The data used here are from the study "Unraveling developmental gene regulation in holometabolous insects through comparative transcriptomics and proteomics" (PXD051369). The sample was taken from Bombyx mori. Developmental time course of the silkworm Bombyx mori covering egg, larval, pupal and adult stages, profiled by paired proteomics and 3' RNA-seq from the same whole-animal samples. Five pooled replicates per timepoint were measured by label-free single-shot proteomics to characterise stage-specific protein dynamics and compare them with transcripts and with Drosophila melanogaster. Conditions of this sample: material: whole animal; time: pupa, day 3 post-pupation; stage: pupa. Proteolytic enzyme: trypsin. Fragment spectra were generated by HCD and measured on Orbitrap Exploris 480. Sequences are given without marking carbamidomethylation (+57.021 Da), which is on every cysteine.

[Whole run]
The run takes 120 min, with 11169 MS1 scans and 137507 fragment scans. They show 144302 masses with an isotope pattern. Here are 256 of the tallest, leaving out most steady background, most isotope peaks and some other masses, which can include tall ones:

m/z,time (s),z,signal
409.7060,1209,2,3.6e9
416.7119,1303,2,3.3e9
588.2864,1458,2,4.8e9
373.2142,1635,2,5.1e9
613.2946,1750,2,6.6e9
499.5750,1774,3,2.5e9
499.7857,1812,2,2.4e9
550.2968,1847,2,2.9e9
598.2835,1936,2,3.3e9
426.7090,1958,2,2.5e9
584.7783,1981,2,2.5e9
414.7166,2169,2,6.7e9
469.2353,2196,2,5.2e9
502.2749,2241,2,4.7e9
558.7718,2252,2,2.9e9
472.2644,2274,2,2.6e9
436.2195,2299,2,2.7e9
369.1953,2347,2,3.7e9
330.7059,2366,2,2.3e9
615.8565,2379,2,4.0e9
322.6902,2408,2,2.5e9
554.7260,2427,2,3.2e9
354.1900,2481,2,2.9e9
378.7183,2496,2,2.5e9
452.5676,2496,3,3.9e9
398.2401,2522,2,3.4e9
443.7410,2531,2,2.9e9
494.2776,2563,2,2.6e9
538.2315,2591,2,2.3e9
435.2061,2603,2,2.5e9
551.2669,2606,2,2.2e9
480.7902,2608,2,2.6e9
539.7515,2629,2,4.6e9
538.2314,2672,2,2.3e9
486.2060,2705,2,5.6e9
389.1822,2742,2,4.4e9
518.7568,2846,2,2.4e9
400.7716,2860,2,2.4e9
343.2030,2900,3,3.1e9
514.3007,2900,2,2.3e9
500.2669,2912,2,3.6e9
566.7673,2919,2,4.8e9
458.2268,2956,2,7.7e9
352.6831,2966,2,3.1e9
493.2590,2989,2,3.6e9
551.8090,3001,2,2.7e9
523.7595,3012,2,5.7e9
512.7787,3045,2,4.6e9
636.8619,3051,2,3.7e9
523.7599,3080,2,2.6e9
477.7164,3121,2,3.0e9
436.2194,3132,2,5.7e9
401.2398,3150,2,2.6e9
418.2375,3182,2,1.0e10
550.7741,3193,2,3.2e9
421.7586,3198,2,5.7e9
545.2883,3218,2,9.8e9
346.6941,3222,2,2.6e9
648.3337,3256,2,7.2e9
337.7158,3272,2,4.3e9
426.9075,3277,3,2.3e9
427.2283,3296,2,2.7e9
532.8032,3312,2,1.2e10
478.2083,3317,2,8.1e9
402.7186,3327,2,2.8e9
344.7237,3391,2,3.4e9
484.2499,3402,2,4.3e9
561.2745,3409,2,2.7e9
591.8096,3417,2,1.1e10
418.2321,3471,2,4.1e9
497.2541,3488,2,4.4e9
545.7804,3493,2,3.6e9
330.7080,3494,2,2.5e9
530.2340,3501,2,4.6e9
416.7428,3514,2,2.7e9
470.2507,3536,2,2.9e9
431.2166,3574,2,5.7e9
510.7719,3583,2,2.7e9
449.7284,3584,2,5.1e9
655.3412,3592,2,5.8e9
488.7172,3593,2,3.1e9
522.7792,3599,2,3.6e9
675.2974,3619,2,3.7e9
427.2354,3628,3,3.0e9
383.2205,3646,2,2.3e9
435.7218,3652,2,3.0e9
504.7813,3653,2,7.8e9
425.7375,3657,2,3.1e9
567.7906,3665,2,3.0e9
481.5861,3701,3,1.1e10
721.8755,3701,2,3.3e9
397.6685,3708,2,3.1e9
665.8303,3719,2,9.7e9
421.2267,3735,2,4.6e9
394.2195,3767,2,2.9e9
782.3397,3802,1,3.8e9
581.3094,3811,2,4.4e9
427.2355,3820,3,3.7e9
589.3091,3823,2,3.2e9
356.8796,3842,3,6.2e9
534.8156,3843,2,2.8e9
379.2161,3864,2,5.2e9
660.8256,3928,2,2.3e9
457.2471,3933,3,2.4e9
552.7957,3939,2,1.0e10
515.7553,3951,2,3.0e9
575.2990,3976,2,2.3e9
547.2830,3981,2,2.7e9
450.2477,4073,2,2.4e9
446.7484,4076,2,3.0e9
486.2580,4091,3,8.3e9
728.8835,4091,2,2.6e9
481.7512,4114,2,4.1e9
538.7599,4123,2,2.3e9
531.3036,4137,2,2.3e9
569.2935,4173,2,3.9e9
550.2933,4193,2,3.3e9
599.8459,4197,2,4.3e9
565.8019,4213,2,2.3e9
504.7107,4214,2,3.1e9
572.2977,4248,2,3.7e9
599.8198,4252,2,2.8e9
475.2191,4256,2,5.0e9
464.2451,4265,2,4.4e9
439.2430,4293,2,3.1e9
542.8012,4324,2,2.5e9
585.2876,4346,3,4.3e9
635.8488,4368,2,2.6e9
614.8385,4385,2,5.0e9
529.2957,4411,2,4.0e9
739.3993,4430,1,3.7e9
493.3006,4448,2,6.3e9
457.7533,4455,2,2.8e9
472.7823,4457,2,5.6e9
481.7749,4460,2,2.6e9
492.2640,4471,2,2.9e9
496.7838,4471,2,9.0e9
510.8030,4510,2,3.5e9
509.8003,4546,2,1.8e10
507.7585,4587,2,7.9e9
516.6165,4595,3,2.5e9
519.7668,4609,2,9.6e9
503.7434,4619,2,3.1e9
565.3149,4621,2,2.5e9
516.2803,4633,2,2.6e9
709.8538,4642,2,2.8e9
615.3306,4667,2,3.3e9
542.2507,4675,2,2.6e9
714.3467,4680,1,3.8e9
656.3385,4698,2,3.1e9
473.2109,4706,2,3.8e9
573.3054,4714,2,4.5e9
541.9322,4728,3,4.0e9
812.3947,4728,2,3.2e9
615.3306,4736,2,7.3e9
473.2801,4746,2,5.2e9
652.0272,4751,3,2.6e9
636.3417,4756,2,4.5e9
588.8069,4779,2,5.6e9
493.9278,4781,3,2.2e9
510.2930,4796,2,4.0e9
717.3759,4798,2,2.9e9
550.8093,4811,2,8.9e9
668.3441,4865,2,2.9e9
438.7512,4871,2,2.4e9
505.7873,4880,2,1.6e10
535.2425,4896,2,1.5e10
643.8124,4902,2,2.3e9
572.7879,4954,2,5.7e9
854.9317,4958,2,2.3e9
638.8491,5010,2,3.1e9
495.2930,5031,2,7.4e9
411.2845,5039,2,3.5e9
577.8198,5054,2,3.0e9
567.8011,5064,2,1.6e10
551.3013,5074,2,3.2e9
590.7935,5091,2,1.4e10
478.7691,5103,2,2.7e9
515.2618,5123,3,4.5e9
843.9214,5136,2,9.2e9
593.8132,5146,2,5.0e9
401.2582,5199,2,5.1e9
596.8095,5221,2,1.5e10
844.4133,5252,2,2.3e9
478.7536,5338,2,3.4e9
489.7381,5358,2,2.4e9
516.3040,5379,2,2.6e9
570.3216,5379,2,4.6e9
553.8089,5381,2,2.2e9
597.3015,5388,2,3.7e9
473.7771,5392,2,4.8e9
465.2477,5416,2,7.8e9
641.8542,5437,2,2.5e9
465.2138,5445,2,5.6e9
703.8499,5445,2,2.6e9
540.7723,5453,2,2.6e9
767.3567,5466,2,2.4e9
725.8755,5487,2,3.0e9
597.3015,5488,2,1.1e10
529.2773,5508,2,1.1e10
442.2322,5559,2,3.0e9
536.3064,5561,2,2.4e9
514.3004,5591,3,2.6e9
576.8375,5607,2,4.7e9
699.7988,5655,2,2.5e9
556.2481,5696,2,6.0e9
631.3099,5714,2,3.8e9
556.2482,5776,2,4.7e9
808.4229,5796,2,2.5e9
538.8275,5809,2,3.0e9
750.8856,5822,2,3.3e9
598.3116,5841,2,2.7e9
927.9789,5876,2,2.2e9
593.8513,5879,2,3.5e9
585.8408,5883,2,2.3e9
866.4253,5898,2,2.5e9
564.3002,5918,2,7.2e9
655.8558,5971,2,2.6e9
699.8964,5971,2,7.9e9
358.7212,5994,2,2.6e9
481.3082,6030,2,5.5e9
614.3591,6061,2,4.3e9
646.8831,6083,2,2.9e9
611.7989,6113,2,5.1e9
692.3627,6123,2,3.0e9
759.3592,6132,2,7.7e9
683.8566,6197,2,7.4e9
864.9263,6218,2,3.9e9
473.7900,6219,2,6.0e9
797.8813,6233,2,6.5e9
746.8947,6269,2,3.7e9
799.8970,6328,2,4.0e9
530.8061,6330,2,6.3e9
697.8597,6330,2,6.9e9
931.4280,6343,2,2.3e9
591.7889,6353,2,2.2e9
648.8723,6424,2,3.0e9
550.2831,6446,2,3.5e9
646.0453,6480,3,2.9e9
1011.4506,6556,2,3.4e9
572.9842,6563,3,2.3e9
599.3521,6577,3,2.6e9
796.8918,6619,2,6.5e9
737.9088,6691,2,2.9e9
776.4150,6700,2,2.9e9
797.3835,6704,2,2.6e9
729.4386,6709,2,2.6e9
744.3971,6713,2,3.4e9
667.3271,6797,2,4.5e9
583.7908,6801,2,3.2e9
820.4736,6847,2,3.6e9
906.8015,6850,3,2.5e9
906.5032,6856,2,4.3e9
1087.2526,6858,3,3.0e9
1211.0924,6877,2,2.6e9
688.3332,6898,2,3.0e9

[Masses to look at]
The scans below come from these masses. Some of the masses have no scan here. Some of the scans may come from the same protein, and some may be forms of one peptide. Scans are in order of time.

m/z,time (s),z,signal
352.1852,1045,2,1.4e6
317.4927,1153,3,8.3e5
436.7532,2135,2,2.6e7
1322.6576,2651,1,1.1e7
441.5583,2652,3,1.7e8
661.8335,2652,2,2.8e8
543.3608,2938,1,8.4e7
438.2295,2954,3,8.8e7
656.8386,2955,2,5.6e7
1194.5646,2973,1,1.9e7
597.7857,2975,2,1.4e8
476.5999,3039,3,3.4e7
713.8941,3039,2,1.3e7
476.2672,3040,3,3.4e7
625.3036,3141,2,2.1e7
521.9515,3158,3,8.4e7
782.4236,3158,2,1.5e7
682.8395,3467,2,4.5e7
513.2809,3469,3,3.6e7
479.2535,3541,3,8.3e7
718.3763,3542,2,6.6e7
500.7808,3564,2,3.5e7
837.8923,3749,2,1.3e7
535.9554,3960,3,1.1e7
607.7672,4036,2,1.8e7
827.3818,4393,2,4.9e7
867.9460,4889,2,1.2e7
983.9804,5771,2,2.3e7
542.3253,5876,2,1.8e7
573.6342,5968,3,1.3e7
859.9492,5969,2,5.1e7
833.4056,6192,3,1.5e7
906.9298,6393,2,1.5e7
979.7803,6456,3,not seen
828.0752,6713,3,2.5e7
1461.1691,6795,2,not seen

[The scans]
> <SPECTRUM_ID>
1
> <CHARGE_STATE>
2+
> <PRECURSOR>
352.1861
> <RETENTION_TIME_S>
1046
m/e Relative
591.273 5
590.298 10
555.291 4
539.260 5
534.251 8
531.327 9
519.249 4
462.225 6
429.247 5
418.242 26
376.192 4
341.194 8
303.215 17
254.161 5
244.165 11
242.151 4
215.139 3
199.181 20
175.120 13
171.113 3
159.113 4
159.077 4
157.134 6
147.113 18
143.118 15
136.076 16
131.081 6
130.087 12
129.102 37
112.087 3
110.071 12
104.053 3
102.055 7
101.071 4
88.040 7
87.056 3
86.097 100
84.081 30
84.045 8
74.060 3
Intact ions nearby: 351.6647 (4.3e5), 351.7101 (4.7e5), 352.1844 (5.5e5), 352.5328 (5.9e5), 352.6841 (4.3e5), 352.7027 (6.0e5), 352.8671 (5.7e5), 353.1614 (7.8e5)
Call: LAEAGDK
Assignment confidence: 35%
Protein: Thioredoxin (778509, A0FDR1), if the peptide is right
Fragment matches: 147.113 = y1, 519.249 = y5, 129.102 = y1-H2O, 130.087 = y1-NH3, 157.134 = a2, 84.045 = Imm-E-H2O, 84.081 = Imm-K-NH3, 86.097 = Imm-L/I, 88.040 = Imm-D, 102.055 = Imm-E

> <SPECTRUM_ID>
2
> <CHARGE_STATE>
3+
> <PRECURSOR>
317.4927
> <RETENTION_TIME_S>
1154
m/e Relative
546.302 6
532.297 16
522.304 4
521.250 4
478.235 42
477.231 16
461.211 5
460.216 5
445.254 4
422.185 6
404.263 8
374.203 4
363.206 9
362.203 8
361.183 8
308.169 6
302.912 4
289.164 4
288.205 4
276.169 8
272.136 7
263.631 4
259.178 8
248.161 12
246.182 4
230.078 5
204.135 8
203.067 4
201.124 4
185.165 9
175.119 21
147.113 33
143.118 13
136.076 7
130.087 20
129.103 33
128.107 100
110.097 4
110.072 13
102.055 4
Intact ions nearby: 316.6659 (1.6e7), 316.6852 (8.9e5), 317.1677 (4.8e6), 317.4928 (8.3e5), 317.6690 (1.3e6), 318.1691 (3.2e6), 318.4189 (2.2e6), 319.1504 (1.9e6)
Call: DSDDLKTR as its M+1 isotope
Assignment confidence: 85%
Protein: Thioredoxin (778509, A0FDR1)
Fragment matches: 175.119 = y1, 276.169 = y2, 404.263 = y3, 259.178 = y4^2, 374.203 = y6^2, 203.067 = b2

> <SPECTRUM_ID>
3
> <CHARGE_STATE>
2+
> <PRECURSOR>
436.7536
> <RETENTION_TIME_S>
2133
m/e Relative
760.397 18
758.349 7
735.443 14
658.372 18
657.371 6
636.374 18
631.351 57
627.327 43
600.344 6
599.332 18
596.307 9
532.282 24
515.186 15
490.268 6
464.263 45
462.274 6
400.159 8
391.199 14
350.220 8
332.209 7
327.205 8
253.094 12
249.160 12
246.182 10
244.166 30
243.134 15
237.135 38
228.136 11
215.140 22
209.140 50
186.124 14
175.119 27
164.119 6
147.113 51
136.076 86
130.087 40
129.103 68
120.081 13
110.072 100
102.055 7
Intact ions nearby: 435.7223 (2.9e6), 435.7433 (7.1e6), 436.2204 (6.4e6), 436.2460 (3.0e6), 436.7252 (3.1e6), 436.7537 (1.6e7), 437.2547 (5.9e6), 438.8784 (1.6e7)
Call: HVLNYVK
Assignment confidence: 99%
Protein: N-terminal methionine N(alpha)-acetyltransferase NatE (732937, Q1HQ22)
Fragment matches: 147.113 = y1, 246.182 = y2, 636.374 = y5, 735.443 = y6, 237.135 = b2, 350.220 = b3, 464.263 = b4, 627.327 = b5, 129.103 = y1-H2O, 130.087 = y1-NH3, 332.209 = b3-H2O, 209.140 = a2, 599.332 = a5, 228.136 = LN internal, 327.205 = VLN internal, 391.199 = LNY internal, 490.268 = VLNY internal, 110.072 = Imm-H, 136.076 = Imm-Y

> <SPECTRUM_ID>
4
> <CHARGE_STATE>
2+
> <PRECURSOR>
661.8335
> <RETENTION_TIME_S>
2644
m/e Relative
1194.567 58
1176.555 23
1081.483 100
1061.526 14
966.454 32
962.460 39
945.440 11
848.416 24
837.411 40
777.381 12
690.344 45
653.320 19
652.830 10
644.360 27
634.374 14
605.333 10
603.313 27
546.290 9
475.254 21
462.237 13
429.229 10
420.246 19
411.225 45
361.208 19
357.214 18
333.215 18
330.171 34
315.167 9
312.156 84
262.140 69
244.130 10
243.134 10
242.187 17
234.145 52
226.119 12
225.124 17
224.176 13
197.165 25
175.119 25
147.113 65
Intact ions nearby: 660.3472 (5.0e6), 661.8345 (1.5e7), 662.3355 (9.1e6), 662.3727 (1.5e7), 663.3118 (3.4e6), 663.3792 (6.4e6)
Call: KLDEFSGANVDK
Assignment confidence: 99%
Protein: Thioredoxin (778509, A0FDR1)
Fragment matches: 147.113 = y1, 262.140 = y2, 361.208 = y3, 475.254 = y4, 546.290 = y5, 603.313 = y6, 690.344 = y7, 837.411 = y8, 966.454 = y9, 1081.483 = y10, 1194.567 = y11, 242.187 = b2, 357.214 = b3, 777.381 = b7, 848.416 = b8, 962.460 = b9, 1061.526 = b10, 1176.555 = b11, 244.130 = y2-H2O, 224.176 = b2-H2O, 945.440 = b9-NH3, 652.830 = precursor-H2O^2, 653.320 = precursor-NH3^2

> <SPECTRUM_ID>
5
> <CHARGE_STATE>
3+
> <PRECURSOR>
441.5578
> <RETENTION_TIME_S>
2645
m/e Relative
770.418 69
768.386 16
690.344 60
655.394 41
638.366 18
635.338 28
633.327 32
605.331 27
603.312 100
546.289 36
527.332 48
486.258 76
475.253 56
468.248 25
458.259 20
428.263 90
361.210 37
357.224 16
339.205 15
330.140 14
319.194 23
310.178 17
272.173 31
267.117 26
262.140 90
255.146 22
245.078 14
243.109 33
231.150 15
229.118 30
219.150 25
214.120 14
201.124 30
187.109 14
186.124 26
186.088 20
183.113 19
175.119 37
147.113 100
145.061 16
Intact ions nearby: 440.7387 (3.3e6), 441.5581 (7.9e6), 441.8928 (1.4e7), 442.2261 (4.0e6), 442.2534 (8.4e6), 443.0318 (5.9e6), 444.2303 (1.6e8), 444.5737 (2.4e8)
Same neutral mass as scan 4, in a different charge state and at about the same time. Recurring here: that scan's y1, y2, y3, y4, y5, y6 and y7.
Call: KLDEFSGANVDK
Assignment confidence: 99%
Protein: Thioredoxin (778509, A0FDR1)
Fragment matches: 147.113 = y1, 262.140 = y2, 361.210 = y3, 475.253 = y4, 546.289 = y5, 603.312 = y6, 690.344 = y7, 486.258 = b4, 633.327 = b5, 339.205 = b3-H2O, 468.248 = b4-H2O, 605.331 = a5, 145.061 = SG internal, 186.088 = AN internal, 186.124 = NV-CO internal, 214.120 = NV internal, 243.109 = GAN internal, 245.078 = DE internal, 330.140 = SGAN internal
Likely also present: IDQVGVPR (2+), giving 175.119 = y1, 229.118 = b2, 272.173 = y2, 428.263 = y4, 527.332 = y5, 655.394 = y6, 770.418 = y7

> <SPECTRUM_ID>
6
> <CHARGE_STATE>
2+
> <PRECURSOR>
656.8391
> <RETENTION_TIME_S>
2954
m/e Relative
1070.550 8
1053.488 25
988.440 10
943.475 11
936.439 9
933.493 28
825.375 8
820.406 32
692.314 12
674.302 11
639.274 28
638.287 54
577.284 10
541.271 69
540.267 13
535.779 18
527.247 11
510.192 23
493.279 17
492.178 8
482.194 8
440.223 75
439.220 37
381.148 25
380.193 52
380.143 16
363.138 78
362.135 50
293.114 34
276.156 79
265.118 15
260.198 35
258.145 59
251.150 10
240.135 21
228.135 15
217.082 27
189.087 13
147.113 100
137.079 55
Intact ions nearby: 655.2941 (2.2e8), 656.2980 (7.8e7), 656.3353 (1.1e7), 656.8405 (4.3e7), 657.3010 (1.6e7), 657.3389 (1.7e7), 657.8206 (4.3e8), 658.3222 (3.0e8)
Call: (+42.01)-SIHIKDSDDLK
Assignment confidence: 99%
Protein: Thioredoxin (778509, A0FDR1)
Fragment matches: 147.113 = y1, 260.198 = y2, 577.284 = y5, 692.314 = y6, 820.406 = y7, 933.493 = y8, 1070.550 = y9, 535.779 = y9^2, 380.193 = b3, 493.279 = b4, 1053.488 = b9, 527.247 = b9^2, 674.302 = y6-H2O

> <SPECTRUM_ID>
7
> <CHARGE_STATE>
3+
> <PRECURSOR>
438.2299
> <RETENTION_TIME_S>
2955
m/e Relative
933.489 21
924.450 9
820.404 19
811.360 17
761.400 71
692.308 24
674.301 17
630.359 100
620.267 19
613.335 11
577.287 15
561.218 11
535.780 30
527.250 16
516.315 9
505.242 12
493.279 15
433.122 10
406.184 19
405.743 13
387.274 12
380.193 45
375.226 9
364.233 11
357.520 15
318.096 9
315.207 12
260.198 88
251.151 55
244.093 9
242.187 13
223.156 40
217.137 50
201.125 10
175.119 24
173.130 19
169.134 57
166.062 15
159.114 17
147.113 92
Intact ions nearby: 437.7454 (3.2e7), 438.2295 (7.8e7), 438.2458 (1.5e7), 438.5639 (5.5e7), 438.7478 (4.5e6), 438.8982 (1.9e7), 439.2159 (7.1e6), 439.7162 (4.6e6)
The same neutral mass as scan 6, in a different charge state and at about the same time. Recurring here: that scan's b9^2, y1, y2, y5, y6, y7, y8 and y9^2.
Call: (+42.01)-SIHIKDSDDLK
Assignment confidence: 99%
Protein: Thioredoxin (778509, A0FDR1)
Fragment matches: 147.113 = y1, 260.198 = y2, 375.226 = y3, 577.287 = y5, 692.308 = y6, 820.404 = y7, 933.489 = y8, 535.780 = y9^2, 357.520 = y9^3, 380.193 = b3, 493.279 = b4, 527.250 = b9^2, 242.187 = y2-H2O, 674.301 = y6-H2O, 318.096 = DSD internal, 364.233 = IHI internal, 433.122 = DSDD internal

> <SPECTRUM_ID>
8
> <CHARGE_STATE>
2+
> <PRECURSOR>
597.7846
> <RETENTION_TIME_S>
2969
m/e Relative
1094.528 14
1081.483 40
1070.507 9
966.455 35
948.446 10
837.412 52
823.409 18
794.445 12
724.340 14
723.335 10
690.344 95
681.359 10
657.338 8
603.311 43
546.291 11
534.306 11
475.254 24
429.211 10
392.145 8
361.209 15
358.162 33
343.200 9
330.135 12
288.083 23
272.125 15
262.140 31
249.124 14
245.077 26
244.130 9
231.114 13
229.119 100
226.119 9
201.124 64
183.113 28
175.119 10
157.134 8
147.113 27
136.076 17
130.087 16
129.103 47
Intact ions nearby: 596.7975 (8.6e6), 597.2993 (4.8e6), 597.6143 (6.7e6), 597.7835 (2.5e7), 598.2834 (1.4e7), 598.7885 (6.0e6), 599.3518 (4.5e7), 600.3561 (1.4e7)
Compared with scan 5, the neutral mass is about 128.10 Da lighter. The peaks in common include scan 5's y1, y2, y3, y4, y5, y6 and y7. Moved by the same mass: that scan's b4 to 358.162 (b3 here).
Call: LDEFSGANVDK
Assignment confidence: 99%
Protein: Thioredoxin (778509, A0FDR1)
Fragment matches: 147.113 = y1, 262.140 = y2, 361.209 = y3, 475.254 = y4, 546.291 = y5, 603.311 = y6, 690.344 = y7, 837.412 = y8, 966.455 = y9, 1081.483 = y10, 229.119 = b2, 358.162 = b3, 129.103 = y1-H2O, 130.087 = y1-NH3, 244.130 = y2-H2O, 343.200 = y3-H2O, 948.446 = y9-H2O, 201.124 = a2, 245.077 = DE internal, 392.145 = DEF internal

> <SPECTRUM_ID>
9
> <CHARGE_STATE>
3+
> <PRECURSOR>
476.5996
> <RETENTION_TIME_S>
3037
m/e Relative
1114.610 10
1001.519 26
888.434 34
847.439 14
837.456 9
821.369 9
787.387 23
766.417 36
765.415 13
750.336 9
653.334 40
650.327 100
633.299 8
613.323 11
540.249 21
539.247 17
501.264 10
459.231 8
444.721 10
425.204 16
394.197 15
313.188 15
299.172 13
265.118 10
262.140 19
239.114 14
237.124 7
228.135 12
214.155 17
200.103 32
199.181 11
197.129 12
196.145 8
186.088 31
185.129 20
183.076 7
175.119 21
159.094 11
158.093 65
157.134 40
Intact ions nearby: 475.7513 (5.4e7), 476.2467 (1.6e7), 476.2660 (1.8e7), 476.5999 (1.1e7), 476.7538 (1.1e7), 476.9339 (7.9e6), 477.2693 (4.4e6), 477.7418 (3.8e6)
Call: IAQIITHPNYTR as its M+1 isotope
Assignment confidence: 99%
Protein: trypsin (A0A8R2QYS1)
Fragment matches: 175.119 = y1, 650.327 = y5, 787.387 = y6, 394.197 = y6^2, 888.434 = y7, 444.721 = y7^2, 1001.519 = y8, 501.264 = y8^2, 1114.610 = y9, 185.129 = b2, 313.188 = b3, 158.093 = y1-NH3, 633.299 = y5-NH3, 613.323 = y10-NH3^2, 157.134 = a2, 200.103 = AQ internal, 237.124 = YT-CO internal, 239.114 = TH internal, 265.118 = YT internal, 159.094 = y1-NH3 13C

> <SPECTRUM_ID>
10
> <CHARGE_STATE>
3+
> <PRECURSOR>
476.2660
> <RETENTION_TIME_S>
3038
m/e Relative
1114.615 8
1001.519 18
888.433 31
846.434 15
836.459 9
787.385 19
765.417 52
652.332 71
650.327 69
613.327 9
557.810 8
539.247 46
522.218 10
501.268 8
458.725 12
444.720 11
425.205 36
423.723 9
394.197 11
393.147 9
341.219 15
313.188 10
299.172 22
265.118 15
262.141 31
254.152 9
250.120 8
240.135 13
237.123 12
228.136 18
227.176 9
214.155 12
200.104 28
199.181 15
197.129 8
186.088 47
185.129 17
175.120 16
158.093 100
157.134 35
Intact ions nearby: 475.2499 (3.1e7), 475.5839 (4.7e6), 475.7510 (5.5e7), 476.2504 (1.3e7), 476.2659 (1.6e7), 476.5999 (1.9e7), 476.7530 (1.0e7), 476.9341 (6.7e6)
Call: IAQIITHPNYTR
Assignment confidence: 99%
Protein: trypsin (A0A8R2QYS1)
Fragment matches: 175.120 = y1, 650.327 = y5, 787.385 = y6, 394.197 = y6^2, 888.433 = y7, 444.720 = y7^2, 1001.519 = y8, 501.268 = y8^2, 1114.615 = y9, 557.810 = y9^2, 185.129 = b2, 313.188 = b3, 158.093 = y1-NH3, 613.327 = y10-NH3^2, 157.134 = a2, 199.181 = II-CO internal, 200.104 = AQ internal, 227.176 = II internal, 237.123 = YT-CO internal, 265.118 = YT internal
Likely also present: NALLNYDK (2+), giving 186.088 = b2, 262.141 = y2, 299.172 = b3, 425.205 = y3, 539.247 = y4, 652.332 = y5, 765.417 = y6, 836.459 = y7

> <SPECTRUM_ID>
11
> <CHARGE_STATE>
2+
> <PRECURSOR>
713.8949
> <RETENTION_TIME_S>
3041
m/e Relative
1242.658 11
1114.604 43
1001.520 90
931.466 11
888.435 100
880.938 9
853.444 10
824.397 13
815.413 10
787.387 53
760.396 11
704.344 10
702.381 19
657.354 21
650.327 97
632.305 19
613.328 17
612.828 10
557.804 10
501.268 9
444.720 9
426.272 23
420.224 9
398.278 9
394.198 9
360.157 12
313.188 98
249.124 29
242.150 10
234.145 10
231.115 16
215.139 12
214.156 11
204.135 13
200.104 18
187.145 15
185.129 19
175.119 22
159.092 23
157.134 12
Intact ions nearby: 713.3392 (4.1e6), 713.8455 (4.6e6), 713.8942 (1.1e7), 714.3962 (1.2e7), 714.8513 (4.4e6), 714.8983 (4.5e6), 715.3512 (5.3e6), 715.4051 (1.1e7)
The same neutral mass as scan 10, in a different charge state and at about the same time. Shared peaks include that scan's y6, y6^2, y7, y7^2, y8, y8^2, y9 and y9^2.
Call: IAQIITHPNYTR
Assignment confidence: 99%
Protein: trypsin (A0A8R2QYS1)
Fragment matches: 175.119 = y1, 650.327 = y5, 787.387 = y6, 394.198 = y6^2, 888.435 = y7, 444.720 = y7^2, 1001.520 = y8, 501.268 = y8^2, 1114.604 = y9, 557.804 = y9^2, 1242.658 = y10, 657.354 = y11^2, 185.129 = b2, 313.188 = b3, 426.272 = b4, 612.828 = y10-H2O^2, 157.134 = a2, 398.278 = a4, 187.145 = IT-CO internal, 200.104 = AQ internal, 214.156 = QI-CO internal, 215.139 = IT internal, 242.150 = QI internal

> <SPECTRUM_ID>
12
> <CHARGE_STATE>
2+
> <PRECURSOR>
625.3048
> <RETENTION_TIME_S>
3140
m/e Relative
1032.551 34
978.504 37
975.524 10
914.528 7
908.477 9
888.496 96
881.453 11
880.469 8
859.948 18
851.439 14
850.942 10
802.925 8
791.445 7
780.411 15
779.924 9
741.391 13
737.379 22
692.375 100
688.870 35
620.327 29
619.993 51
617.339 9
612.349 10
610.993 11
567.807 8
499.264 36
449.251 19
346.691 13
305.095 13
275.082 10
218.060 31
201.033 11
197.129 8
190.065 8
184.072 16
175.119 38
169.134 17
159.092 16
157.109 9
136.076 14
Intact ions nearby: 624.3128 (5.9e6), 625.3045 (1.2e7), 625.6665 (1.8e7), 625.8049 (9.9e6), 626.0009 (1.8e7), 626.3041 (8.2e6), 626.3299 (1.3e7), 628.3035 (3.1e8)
Call: GCGSPVPGVYTR
Assignment confidence: 99%
Protein: trypsin (A0A8R2QYS1)
Fragment matches: 175.119 = y1, 692.375 = y6, 346.691 = y6^2, 791.445 = y7, 888.496 = y8, 975.524 = y9, 1032.551 = y10, 218.060 = b2, 275.082 = b3, 157.109 = y1-H2O, 190.065 = a2, 169.134 = PV-CO internal, 197.129 = PV internal, 305.095 = CGS internal, 136.076 = Imm-Y
Likely also present: RNLDIERPTYTNLNR (3+), giving 499.264 = b4, 612.349 = b5, 617.339 = y5, 741.391 = b6, 881.453 = y7, 978.504 = y8

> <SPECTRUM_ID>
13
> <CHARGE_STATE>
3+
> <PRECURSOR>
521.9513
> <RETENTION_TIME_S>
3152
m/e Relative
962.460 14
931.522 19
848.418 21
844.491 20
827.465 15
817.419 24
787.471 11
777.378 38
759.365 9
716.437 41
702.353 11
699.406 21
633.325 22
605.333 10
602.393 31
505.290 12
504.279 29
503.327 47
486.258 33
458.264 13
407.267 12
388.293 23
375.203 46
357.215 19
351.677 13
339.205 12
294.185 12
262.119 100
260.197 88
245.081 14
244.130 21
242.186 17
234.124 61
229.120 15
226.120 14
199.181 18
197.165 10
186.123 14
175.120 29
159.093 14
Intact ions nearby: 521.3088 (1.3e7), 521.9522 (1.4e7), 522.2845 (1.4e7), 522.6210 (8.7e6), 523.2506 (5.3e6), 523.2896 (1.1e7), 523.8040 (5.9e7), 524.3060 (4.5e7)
Against scan 4, this peptide measures about 241.18 Da heavier. Shared peaks include that scan's b2, b3, b7, b8 and b9. Moved by the same mass: that scan's y1 to 388.293 (y3 here), y2 to 503.327 (y4 here), y3 to 602.393 (y5 here), y4 to 716.437 (y6 here), y5 to 787.471 (y7 here).
Call: KLDEFSGANVDKLK
Assignment confidence: 99%
Protein: Thioredoxin (778509, A0FDR1)
Fragment matches: 260.197 = y2, 388.293 = y3, 503.327 = y4, 602.393 = y5, 716.437 = y6, 787.471 = y7, 844.491 = y8, 931.522 = y9, 242.186 = b2, 357.215 = b3, 486.258 = b4, 633.325 = b5, 777.378 = b7, 848.418 = b8, 962.460 = b9, 699.406 = y6-NH3, 827.465 = y8-NH3, 339.205 = b3-H2O, 702.353 = b6-H2O, 351.677 = b6-H2O^2, 759.365 = b7-H2O, 458.264 = a4, 605.333 = a5, 229.120 = LD internal, 244.130 = DK internal

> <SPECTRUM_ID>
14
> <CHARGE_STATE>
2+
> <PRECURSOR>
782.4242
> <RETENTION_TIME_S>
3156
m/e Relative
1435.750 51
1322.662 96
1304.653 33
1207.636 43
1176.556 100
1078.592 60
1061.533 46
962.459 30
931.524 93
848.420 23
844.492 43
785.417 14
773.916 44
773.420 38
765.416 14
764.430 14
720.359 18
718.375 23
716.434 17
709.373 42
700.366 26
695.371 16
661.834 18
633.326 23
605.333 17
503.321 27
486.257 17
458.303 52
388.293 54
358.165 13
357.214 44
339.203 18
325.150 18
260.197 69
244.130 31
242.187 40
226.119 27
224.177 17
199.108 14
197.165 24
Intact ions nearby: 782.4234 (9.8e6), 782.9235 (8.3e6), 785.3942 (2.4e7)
Same neutral mass as scan 13, in a different charge state and at about the same time. The peaks in common include scan 13's b8, b9, y2, y3, y4, y6, y8 and y9.
Call: KLDEFSGANVDKLK
Assignment confidence: 99%
Protein: Thioredoxin (778509, A0FDR1)
Fragment matches: 260.197 = y2, 388.293 = y3, 503.321 = y4, 716.434 = y6, 844.492 = y8, 931.524 = y9, 1078.592 = y10, 1207.636 = y11, 1322.662 = y12, 661.834 = y12^2, 1435.750 = y13, 718.375 = y13^2, 242.187 = b2, 357.214 = b3, 486.257 = b4, 633.326 = b5, 720.359 = b6, 848.420 = b8, 962.459 = b9, 1061.533 = b10, 1176.556 = b11, 1304.653 = b12, 709.373 = b13^2, 224.177 = b2-H2O, 339.203 = b3-H2O, 700.366 = b13-H2O^2, 605.333 = a5, 773.420 = precursor-H2O^2, 773.916 = precursor-NH3^2, 244.130 = DK internal, 358.165 = LDE internal

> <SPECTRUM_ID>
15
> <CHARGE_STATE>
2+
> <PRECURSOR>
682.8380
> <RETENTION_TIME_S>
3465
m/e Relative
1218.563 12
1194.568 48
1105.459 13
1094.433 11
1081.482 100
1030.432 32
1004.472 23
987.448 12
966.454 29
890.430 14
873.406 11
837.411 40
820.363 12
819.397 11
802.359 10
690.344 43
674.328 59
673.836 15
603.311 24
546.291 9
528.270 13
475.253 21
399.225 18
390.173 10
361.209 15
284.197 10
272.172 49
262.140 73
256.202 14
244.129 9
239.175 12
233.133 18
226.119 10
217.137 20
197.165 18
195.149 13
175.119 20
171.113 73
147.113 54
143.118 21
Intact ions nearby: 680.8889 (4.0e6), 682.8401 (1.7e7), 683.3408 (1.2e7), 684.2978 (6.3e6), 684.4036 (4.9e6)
Relative to scan 4, this peptide measures about 42.01 Da heavier. Shared peaks include scan 4's y4, y5, y6, y7, y8, y9, y10 and y11. Moved by the same mass: scan 4's b2 to 284.197, b3 to 399.225, b7 to 819.397, b8 to 890.430, b9 to 1004.472.
Call: (+42.01)-KLDEFSGANVDK
Assignment confidence: 90%
Protein: Thioredoxin (778509, A0FDR1)
Fragment matches: 147.113 = y1, 262.140 = y2, 361.209 = y3, 475.253 = y4, 546.291 = y5, 603.311 = y6, 690.344 = y7, 837.411 = y8, 966.454 = y9, 1081.482 = y10, 1194.568 = y11, 171.113 = b1, 284.197 = b2, 399.225 = b3, 528.270 = b4, 819.397 = b7, 890.430 = b8, 1004.472 = b9, 1218.563 = b11, 244.129 = y2-H2O, 802.359 = b7-NH3, 873.406 = b8-NH3, 987.448 = b9-NH3, 143.118 = a1, 256.202 = a2, 673.836 = precursor-H2O^2, 674.328 = precursor-NH3^2

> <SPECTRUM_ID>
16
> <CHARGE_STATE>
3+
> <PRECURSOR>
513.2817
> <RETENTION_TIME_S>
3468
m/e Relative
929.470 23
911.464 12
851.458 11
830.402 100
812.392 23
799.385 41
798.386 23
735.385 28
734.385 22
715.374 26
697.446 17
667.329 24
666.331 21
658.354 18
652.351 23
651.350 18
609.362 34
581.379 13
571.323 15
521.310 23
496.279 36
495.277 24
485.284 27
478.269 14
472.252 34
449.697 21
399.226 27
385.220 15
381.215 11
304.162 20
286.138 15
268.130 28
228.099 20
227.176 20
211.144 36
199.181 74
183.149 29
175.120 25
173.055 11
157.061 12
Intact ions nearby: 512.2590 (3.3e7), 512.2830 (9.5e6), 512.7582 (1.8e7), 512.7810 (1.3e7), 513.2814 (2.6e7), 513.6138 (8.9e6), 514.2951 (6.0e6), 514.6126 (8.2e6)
Call: LPSTPLVN(+0.98)GSVSHTK
Assignment confidence: 98%
Protein: N-terminal methionine N(alpha)-acetyltransferase NatE (732937, Q1HQ22)
Fragment matches: 385.220 = y3, 472.252 = y4, 571.323 = y5, 658.354 = y6, 715.374 = y7, 830.402 = y8, 929.470 = y9, 211.144 = b2, 399.226 = b4, 496.279 = b5, 609.362 = b6, 812.392 = y8-H2O, 911.464 = y9-H2O, 381.215 = b4-H2O, 478.269 = b5-H2O, 183.149 = a2, 173.055 = N(+0.98)G internal, 268.130 = PST-H2O internal, 286.138 = PST internal

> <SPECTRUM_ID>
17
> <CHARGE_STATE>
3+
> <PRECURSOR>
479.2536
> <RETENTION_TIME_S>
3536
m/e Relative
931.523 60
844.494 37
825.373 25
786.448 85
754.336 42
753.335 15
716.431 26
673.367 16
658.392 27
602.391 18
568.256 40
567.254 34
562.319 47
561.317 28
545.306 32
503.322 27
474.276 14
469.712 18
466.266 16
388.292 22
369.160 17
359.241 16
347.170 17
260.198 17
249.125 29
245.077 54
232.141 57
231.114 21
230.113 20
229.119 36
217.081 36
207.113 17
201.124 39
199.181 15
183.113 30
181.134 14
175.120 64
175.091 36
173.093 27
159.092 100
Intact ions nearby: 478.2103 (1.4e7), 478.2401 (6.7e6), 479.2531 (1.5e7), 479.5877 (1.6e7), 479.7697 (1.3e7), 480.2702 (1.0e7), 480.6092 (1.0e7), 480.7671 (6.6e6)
Against scan 13, this peptide measures about 128.09 Da lighter. Shared peaks include that scan's y2, y3, y4, y5, y6, y8 and y9. Moved by the same mass: scan 13's b3 to 229.119 (b2 here).
Call: LDEFSGANVDKLK
Assignment confidence: 99%
Protein: Thioredoxin (778509, A0FDR1)
Fragment matches: 260.198 = y2, 388.292 = y3, 503.322 = y4, 602.391 = y5, 716.431 = y6, 844.494 = y8, 931.523 = y9, 466.266 = y9^2, 229.119 = b2, 201.124 = a2
Likely also present: TAGALADALR (2+), giving 173.093 = b2, 175.120 = y1, 230.113 = b3, 359.241 = y3, 545.306 = y5, 658.392 = y6, 786.448 = y8

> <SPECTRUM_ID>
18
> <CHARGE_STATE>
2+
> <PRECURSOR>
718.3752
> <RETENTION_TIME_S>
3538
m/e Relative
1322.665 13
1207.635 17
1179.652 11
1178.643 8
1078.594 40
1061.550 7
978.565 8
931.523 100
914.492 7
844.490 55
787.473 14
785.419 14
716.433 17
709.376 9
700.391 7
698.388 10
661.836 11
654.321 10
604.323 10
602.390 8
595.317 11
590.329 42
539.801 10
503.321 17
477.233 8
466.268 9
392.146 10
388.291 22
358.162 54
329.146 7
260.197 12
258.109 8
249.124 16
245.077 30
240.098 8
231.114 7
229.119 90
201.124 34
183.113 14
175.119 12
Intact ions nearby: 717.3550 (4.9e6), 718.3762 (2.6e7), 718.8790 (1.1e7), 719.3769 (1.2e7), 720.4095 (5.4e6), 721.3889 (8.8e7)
The same neutral mass as scan 17, in a different charge state and at about the same time. Recurring here: that scan's y2, y3, y4, y5, y6, y8, y9 and y9^2.
Call: LDEFSGANVDKLK
Assignment confidence: 99%
Protein: Thioredoxin (778509, A0FDR1)
Fragment matches: 260.197 = y2, 388.291 = y3, 503.321 = y4, 602.390 = y5, 716.433 = y6, 787.473 = y7, 844.490 = y8, 931.523 = y9, 466.268 = y9^2, 1078.594 = y10, 539.801 = y10^2, 1207.635 = y11, 604.323 = y11^2, 1322.665 = y12, 661.836 = y12^2, 229.119 = b2, 358.162 = b3, 914.492 = y9-NH3, 595.317 = y11-H2O^2, 201.124 = a2, 709.376 = precursor-H2O^2, 245.077 = DE internal, 329.146 = NVD internal, 392.146 = DEF internal

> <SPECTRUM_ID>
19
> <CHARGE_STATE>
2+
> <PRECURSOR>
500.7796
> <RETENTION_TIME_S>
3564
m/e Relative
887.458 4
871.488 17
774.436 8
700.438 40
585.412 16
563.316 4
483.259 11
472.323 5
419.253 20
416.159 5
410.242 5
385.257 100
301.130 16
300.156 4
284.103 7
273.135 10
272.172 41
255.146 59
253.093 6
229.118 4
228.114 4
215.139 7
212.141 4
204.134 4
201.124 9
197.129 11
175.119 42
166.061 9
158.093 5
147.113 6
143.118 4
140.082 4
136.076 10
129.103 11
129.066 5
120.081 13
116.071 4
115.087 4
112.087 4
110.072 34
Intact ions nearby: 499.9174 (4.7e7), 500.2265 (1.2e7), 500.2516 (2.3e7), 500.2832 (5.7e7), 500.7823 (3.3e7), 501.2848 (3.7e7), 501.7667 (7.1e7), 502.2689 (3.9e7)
Call: YHDLALLR
Assignment confidence: 90%
Protein: trypsin (A0A8R2QYS1)
Fragment matches: 175.119 = y1, 472.323 = y4, 585.412 = y5, 700.438 = y6, 419.253 = y7^2, 301.130 = b2, 416.159 = b3, 158.093 = y1-NH3, 410.242 = y7-H2O^2, 273.135 = a2, 300.156 = DLA internal, 110.072 = Imm-H, 112.087 = Imm-R-NH3, 136.076 = Imm-Y

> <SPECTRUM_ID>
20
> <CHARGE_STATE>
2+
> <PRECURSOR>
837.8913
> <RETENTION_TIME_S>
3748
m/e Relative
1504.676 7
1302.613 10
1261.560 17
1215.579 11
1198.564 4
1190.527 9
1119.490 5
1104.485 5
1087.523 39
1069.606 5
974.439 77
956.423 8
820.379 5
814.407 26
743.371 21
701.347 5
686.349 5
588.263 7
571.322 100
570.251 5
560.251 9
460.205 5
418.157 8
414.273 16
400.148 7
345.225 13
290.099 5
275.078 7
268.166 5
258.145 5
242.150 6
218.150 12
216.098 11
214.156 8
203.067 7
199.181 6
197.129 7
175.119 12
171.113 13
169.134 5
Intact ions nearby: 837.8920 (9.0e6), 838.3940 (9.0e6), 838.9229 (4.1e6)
Call: GISDSQICAGDPEGIR
Assignment confidence: 99%
Protein: trypsin (A0A8R2QYS1)
Fragment matches: 175.119 = y1, 345.225 = y3, 571.322 = y5, 686.349 = y6, 743.371 = y7, 814.407 = y8, 974.439 = y9, 1087.523 = y10, 1215.579 = y11, 1302.613 = y12, 1504.676 = y14, 171.113 = b2, 258.145 = b3, 460.205 = b5, 588.263 = b6, 701.347 = b7, 956.423 = y9-H2O, 1198.564 = y11-NH3, 570.251 = b6-H2O, 203.067 = SD internal, 214.156 = QI-CO internal, 216.098 = SQ internal, 242.150 = QI internal, 290.099 = SDS internal, 418.157 = SDSQ internal

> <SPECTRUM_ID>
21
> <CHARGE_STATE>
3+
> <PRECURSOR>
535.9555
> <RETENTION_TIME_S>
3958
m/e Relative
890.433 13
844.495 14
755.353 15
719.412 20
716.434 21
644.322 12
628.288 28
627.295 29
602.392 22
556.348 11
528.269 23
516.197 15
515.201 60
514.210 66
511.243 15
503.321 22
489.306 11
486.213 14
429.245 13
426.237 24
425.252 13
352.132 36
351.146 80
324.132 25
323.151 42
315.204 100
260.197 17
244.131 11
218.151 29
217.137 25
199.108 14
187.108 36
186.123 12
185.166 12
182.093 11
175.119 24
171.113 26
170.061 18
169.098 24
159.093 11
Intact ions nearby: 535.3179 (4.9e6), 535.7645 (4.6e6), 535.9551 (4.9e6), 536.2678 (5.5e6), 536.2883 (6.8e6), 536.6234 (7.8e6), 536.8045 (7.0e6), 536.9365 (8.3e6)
Relative to scan 14, the neutral mass is about 42.01 Da heavier. Recurring here: scan 14's y2, y4, y6 and y8. Shifted by that mass: scan 14's b4 to 528.269, b8 to 890.433.
Call: (+42.01)-KLDEFSGANVDKLK
Assignment confidence: 85%
Protein: Thioredoxin (778509, A0FDR1)
Fragment matches: 260.197 = y2, 503.321 = y4, 602.392 = y5, 716.434 = y6, 844.495 = y8, 171.113 = b1, 528.269 = b4, 890.433 = b8, 511.243 = b4-NH3

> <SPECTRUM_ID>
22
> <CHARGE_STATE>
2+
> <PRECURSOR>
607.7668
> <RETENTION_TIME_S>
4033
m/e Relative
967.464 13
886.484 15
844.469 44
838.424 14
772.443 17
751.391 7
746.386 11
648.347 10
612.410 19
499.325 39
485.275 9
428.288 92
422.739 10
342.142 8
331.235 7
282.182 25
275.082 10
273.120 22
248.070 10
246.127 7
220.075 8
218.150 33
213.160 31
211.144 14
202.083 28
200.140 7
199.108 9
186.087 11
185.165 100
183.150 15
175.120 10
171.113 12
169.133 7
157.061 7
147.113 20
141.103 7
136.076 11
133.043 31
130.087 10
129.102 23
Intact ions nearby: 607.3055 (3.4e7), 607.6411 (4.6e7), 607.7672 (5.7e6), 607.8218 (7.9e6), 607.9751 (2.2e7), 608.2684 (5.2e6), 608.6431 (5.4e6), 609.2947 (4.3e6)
Call: CSESYLNWR
Assignment confidence: 90%
Protein: trypsin (A0A8R2QYS1)
Fragment matches: 175.120 = y1, 751.391 = y5, 838.424 = y6, 967.464 = y7, 248.070 = b2, 133.043 = a1, 220.075 = a2, 136.076 = Imm-Y

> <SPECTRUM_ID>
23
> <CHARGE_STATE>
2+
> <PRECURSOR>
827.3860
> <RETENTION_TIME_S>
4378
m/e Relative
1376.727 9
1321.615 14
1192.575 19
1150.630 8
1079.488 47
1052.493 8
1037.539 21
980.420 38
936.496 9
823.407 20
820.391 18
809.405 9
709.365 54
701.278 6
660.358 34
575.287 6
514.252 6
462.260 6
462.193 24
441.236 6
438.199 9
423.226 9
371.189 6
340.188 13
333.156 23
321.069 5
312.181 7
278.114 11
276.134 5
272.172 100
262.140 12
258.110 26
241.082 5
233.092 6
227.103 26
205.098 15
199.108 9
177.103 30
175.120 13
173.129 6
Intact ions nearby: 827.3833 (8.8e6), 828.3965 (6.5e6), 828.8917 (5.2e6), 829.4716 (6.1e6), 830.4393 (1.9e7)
Call: GFQEIVCCPTTVDK
Assignment confidence: 99%
Protein: trypsin (A0A8R2QYS1)
Fragment matches: 262.140 = y2, 462.260 = y4, 660.358 = y6, 820.391 = y7, 980.420 = y8, 1079.488 = y9, 1192.575 = y10, 1321.615 = y11, 205.098 = b2, 333.156 = b3, 575.287 = b5, 177.103 = a2, 199.108 = PT internal, 258.110 = QE internal, 276.134 = FQ internal, 321.069 = CC internal, 514.252 = PTTVD internal

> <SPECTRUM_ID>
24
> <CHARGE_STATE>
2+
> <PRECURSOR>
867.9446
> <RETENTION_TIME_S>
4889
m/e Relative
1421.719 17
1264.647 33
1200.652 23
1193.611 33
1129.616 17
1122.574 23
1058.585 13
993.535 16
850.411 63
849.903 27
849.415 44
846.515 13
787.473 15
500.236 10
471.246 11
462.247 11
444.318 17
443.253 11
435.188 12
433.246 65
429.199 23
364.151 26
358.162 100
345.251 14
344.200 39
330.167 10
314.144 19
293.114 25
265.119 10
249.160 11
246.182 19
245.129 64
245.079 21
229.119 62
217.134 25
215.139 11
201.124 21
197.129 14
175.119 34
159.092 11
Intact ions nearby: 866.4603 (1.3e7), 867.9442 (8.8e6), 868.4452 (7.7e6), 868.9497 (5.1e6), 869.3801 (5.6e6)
Call: LDEIAAEM(+15.99)SDSIVVVK
Assignment confidence: 99%
Protein: Thioredoxin (778509, A0FDR1)
Fragment matches: 246.182 = y2, 345.251 = y3, 444.318 = y4, 993.535 = y9, 1122.574 = y10, 1193.611 = y11, 1264.647 = y12, 229.119 = b2, 358.162 = b3, 471.246 = b4, 1129.616 = y11-CH4SO, 1200.652 = y12-CH4SO, 201.124 = a2, 330.167 = a3, 443.253 = a4, 429.199 = DEIA internal

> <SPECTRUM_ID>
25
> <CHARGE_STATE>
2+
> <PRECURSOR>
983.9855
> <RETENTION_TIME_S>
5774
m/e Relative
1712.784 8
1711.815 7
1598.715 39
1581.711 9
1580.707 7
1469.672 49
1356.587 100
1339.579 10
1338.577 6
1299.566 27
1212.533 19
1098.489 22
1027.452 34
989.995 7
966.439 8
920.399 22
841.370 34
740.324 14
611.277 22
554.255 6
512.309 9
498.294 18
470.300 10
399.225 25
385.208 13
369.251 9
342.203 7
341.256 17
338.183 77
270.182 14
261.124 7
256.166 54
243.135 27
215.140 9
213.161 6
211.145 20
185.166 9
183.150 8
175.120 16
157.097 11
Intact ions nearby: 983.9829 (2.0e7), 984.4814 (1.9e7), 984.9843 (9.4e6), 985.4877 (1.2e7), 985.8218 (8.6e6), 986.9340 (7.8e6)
Call: VGVIELGSNAWTEGTDYR
Assignment confidence: 90%
Protein: trypsin (A0A8R2QYS1)
Fragment matches: 175.120 = y1, 338.183 = y2, 554.255 = y4, 611.277 = y5, 740.324 = y6, 841.370 = y7, 1027.452 = y8, 1098.489 = y9, 1212.533 = y10, 1299.566 = y11, 1356.587 = y12, 1469.672 = y13, 1598.715 = y14, 157.097 = b2, 256.166 = b3, 369.251 = b4, 498.294 = b5, 1338.577 = y12-H2O, 1580.707 = y14-H2O, 341.256 = a4, 470.300 = a5, 185.166 = VI-CO internal, 213.161 = VI internal, 215.140 = IE-CO internal, 243.135 = IE internal, 270.182 = GVI internal, 342.203 = VIE internal, 399.225 = GVIE internal, 1339.579 = y12-H2O 13C, 1581.711 = y14-H2O 13C

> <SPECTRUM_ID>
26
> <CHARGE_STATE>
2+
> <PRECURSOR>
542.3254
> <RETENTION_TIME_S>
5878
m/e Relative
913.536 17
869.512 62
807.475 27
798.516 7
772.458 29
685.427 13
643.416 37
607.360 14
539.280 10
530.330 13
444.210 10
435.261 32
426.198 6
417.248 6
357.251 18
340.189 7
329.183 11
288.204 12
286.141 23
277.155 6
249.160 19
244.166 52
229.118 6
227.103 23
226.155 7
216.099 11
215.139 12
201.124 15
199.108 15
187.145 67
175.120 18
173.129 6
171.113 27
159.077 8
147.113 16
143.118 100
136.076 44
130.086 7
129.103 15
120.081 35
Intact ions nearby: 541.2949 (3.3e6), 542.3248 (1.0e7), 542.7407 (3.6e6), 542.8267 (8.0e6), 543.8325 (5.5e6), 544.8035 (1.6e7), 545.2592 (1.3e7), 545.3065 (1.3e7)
Call: TIPELLELR
Assignment confidence: 99%
Protein: Uncharacterized protein (101743276, A0A8R1WML6)
Fragment matches: 175.120 = y1, 288.204 = y2, 417.248 = y3, 530.330 = y4, 643.416 = y5, 772.458 = y6, 869.512 = y7, 435.261 = y7^2, 215.139 = b2, 187.145 = a2, 340.189 = IPE internal

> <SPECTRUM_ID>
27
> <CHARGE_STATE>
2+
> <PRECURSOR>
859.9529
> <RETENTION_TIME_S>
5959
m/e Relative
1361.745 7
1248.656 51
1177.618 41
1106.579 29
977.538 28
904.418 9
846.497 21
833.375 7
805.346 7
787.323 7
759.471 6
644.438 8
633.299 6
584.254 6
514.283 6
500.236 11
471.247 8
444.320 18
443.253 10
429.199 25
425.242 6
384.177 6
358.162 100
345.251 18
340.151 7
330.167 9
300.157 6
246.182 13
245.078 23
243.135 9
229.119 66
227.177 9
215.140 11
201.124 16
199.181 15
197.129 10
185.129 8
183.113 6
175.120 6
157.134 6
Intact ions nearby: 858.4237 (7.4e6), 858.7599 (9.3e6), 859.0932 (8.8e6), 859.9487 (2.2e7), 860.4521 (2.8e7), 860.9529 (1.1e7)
Compared with scan 24, this peptide measures about 15.98 Da lighter. Shared peaks include that scan's b2, b3, b4, y2, y3 and y4. Moved by the same mass: scan 24's y9 to 977.538, y10 to 1106.579, y11 to 1177.618, y12 to 1248.656.
Call: LDEIAAEMSDSIVVVK
Assignment confidence: 99%
Protein: Thioredoxin (778509, A0FDR1)
Fragment matches: 246.182 = y2, 345.251 = y3, 444.320 = y4, 644.438 = y6, 759.471 = y7, 846.497 = y8, 977.538 = y9, 1106.579 = y10, 1177.618 = y11, 1248.656 = y12, 1361.745 = y13, 229.119 = b2, 358.162 = b3, 471.247 = b4, 340.151 = b3-H2O, 201.124 = a2, 330.167 = a3, 443.253 = a4, 157.134 = IA-CO internal, 185.129 = IA internal, 215.140 = EI-CO internal, 243.135 = EI internal, 245.078 = DE internal, 429.199 = DEIA internal

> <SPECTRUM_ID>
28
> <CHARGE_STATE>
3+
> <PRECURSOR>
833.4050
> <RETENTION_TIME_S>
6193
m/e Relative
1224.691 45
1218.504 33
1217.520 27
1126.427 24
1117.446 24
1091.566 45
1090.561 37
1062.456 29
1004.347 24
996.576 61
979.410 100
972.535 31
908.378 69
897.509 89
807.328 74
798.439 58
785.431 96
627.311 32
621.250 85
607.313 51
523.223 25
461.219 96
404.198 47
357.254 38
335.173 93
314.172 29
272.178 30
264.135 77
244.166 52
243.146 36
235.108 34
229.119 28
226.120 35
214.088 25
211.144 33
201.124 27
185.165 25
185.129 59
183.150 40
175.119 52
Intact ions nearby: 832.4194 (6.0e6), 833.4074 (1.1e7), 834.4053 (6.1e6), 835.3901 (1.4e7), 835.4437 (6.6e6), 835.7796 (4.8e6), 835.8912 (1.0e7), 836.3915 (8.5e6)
Call: LAEAGDKLVVIDFM(+15.99)ATWCGPCK as its M+1 isotope
Assignment confidence: 99%
Protein: Thioredoxin (778509, A0FDR1)
Fragment matches: 404.198 = y3, 461.219 = y4, 621.250 = y5, 807.328 = y6, 908.378 = y7, 979.410 = y8, 185.129 = b2, 314.172 = b3, 798.439 = b8, 897.509 = b9, 996.576 = b10, 1224.691 = b12, 1062.456 = y9-CH4SO, 201.124 = ID-CO internal, 229.119 = ID internal, 523.223 = IDFM(+15.99) internal

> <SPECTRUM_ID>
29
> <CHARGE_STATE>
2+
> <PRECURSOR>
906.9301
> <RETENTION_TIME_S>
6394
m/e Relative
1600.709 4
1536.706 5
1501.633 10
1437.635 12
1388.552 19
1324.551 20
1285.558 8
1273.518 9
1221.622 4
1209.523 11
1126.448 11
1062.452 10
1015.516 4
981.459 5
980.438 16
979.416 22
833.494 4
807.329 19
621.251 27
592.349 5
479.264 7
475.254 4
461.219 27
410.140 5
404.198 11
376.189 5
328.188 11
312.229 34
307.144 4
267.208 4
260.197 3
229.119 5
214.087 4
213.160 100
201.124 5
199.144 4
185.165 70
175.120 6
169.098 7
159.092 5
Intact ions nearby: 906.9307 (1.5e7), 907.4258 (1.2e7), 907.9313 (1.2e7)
Call: LVVIDFM(+15.99)ATWCGPCK
Assignment confidence: 99%
Protein: Thioredoxin (778509, A0FDR1)
Fragment matches: 307.144 = y2, 404.198 = y3, 461.219 = y4, 621.251 = y5, 807.329 = y6, 979.416 = y8, 1126.448 = y9, 1273.518 = y10, 1388.552 = y11, 1501.633 = y12, 1600.709 = y13, 213.160 = b2, 312.229 = b3, 1062.452 = y9-CH4SO, 1209.523 = y10-CH4SO, 1324.551 = y11-CH4SO, 1437.635 = y12-CH4SO, 1536.706 = y13-CH4SO, 185.165 = a2, 199.144 = VV internal, 201.124 = ID-CO internal, 229.119 = ID internal, 328.188 = VID internal, 376.189 = IDF internal, 410.140 = DFM(+15.99) internal, 475.254 = VIDF internal, 159.092 = Imm-W

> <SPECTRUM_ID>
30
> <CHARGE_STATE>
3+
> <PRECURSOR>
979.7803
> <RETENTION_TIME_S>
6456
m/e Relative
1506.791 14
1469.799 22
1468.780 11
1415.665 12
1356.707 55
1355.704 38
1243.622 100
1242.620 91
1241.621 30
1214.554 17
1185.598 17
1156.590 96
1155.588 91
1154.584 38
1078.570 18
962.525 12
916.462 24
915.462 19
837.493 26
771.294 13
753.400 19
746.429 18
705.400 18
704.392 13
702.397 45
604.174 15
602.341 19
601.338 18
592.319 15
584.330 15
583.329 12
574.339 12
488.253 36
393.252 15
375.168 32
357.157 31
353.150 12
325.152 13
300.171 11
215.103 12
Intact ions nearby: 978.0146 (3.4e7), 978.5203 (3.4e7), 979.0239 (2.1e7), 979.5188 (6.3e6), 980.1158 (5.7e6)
Call: VDVDECEDIASEYNINSM(+15.99)PTFVFVK
Assignment confidence: 60%
Protein: Thioredoxin (778509, A0FDR1), if the peptide is right
Fragment matches: 393.252 = y3, 837.493 = y7, 1185.598 = y10, 215.103 = b2

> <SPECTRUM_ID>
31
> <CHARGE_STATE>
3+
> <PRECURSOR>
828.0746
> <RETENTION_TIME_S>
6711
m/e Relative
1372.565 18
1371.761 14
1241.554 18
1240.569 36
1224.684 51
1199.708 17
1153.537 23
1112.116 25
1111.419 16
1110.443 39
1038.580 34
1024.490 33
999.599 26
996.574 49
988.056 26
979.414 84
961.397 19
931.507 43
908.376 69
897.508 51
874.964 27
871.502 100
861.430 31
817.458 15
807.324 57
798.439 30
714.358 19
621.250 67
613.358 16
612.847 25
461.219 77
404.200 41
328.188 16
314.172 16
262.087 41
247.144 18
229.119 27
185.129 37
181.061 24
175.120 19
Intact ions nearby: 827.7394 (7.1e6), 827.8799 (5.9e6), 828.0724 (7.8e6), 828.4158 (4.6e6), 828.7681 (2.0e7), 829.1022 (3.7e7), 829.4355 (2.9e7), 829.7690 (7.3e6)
Call: LAEAGDKLVVIDFMATWCGPCK as its M+1 isotope
Assignment confidence: 99%
Protein: Thioredoxin (778509, A0FDR1)
Fragment matches: 404.200 = y3, 461.219 = y4, 621.250 = y5, 807.324 = y6, 908.376 = y7, 979.414 = y8, 1372.565 = y11, 185.129 = b2, 314.172 = b3, 798.439 = b8, 897.508 = b9, 996.574 = b10, 1224.684 = b12, 612.847 = b12^2, 1371.761 = b13, 961.397 = y8-H2O, 229.119 = ID internal, 328.188 = VID internal

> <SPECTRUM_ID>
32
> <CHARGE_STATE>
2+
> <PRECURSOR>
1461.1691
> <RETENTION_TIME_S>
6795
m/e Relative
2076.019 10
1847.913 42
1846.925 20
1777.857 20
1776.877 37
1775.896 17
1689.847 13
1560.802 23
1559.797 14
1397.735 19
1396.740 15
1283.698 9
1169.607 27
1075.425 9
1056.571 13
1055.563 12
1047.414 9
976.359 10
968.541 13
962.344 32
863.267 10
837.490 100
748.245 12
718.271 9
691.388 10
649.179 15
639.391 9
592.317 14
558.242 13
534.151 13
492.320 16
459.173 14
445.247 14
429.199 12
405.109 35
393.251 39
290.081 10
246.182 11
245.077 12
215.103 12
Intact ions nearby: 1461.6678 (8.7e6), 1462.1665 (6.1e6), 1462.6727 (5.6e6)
Call: VDVDECEDIASEYNINSMPTFVFVK
Assignment confidence: 99%
Protein: Thioredoxin (778509, A0FDR1)
Fragment matches: 246.182 = y2, 393.251 = y3, 492.320 = y4, 639.391 = y5, 837.490 = y7, 1055.563 = y9, 1169.607 = y10, 1396.740 = y12, 1559.797 = y13, 1846.925 = y16, 215.103 = b2, 429.199 = b4, 558.242 = b5, 718.271 = b6, 962.344 = b8, 1075.425 = b9, 245.077 = DE internal, 290.081 = EC internal, 405.109 = DEC internal, 445.247 = PTFV internal, 459.173 = DVDE internal, 534.151 = DECE internal, 592.317 = PTFVF internal, 691.388 = PTFVFV internal, 1056.571 = y9 13C, 1397.735 = y12 13C, 1560.802 = y13 13C, 1847.913 = y16 13C

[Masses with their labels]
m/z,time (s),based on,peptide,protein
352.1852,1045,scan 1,LAEAGDK (only a guess),"Thioredoxin (A0FDR1), if the peptide is right"
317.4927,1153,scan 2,DSDDLKTR as its M+1 isotope,Thioredoxin (A0FDR1)
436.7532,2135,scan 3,HVLNYVK,N-terminal methionine N(alpha)-acetyltransferase NatE (Q1HQ22)
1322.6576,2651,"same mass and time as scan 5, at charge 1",KLDEFSGANVDK,Thioredoxin (A0FDR1)
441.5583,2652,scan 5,KLDEFSGANVDK,Thioredoxin (A0FDR1)
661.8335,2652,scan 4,KLDEFSGANVDK,Thioredoxin (A0FDR1)
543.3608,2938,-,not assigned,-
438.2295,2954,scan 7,(+42.01)-SIHIKDSDDLK,Thioredoxin (A0FDR1)
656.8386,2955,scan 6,(+42.01)-SIHIKDSDDLK,Thioredoxin (A0FDR1)
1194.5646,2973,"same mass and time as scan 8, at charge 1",LDEFSGANVDK,Thioredoxin (A0FDR1)
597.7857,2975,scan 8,LDEFSGANVDK,Thioredoxin (A0FDR1)
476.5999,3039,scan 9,IAQIITHPNYTR as its M+1 isotope,trypsin (A0A8R2QYS1)
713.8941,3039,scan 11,IAQIITHPNYTR,trypsin (A0A8R2QYS1)
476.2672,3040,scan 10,IAQIITHPNYTR,trypsin (A0A8R2QYS1)
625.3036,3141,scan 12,GCGSPVPGVYTR,trypsin (A0A8R2QYS1)
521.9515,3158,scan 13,KLDEFSGANVDKLK,Thioredoxin (A0FDR1)
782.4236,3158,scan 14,KLDEFSGANVDKLK,Thioredoxin (A0FDR1)
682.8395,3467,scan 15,(+42.01)-KLDEFSGANVDK,Thioredoxin (A0FDR1)
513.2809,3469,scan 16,LPSTPLVN(+0.98)GSVSHTK,N-terminal methionine N(alpha)-acetyltransferase NatE (Q1HQ22)
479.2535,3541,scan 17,LDEFSGANVDKLK,Thioredoxin (A0FDR1)
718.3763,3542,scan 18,LDEFSGANVDKLK,Thioredoxin (A0FDR1)
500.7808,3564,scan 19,YHDLALLR,trypsin (A0A8R2QYS1)
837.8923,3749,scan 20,GISDSQICAGDPEGIR,trypsin (A0A8R2QYS1)
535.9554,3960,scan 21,(+42.01)-KLDEFSGANVDKLK,Thioredoxin (A0FDR1)
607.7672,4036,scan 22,CSESYLNWR,trypsin (A0A8R2QYS1)
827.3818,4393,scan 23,GFQEIVCCPTTVDK,trypsin (A0A8R2QYS1)
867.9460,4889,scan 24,LDEIAAEM(+15.99)SDSIVVVK,Thioredoxin (A0FDR1)
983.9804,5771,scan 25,VGVIELGSNAWTEGTDYR,trypsin (A0A8R2QYS1)
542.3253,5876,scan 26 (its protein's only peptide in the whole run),TIPELLELR,Uncharacterized protein (A0A8R1WML6) (rests on one peptide)
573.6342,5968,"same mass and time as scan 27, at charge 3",LDEIAAEMSDSIVVVK,Thioredoxin (A0FDR1)
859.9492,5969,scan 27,LDEIAAEMSDSIVVVK,Thioredoxin (A0FDR1)
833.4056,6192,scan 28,LAEAGDKLVVIDFM(+15.99)ATWCGPCK as its M+1 isotope,Thioredoxin (A0FDR1)
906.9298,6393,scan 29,LVVIDFM(+15.99)ATWCGPCK,Thioredoxin (A0FDR1)
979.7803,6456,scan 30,VDVDECEDIASEYNINSM(+15.99)PTFVFVK (uncertain),"Thioredoxin (A0FDR1), if the peptide is right"
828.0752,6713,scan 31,LAEAGDKLVVIDFMATWCGPCK as its M+1 isotope,Thioredoxin (A0FDR1)
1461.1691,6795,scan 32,VDVDECEDIASEYNINSMPTFVFVK,Thioredoxin (A0FDR1)

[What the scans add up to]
- Scans 2, 4, 5, 6, 7, 8, 13, 14, 15, 17, 18, 21, 24, 27, 28, 29, 31 and 32: 10 peptides of Thioredoxin (778509, A0FDR1). These scans cover residues 2-36, 42-82 and 86-99 of its 106 residues. Scans 1 and 30 may belong here too.
- Scans 3 and 16: 2 peptides of N-terminal methionine N(alpha)-acetyltransferase NatE (732937, Q1HQ22). These scans cover residues 95-101 and 156-170 of its 187 residues.
- Scans 9, 10, 11, 12, 19, 20, 22, 23 and 25: 7 peptides of trypsin (A0A8R2QYS1). These scans cover residues 68-81, 173-202, 206-213, 272-280, 285-300 and 329-340 of its 357 residues.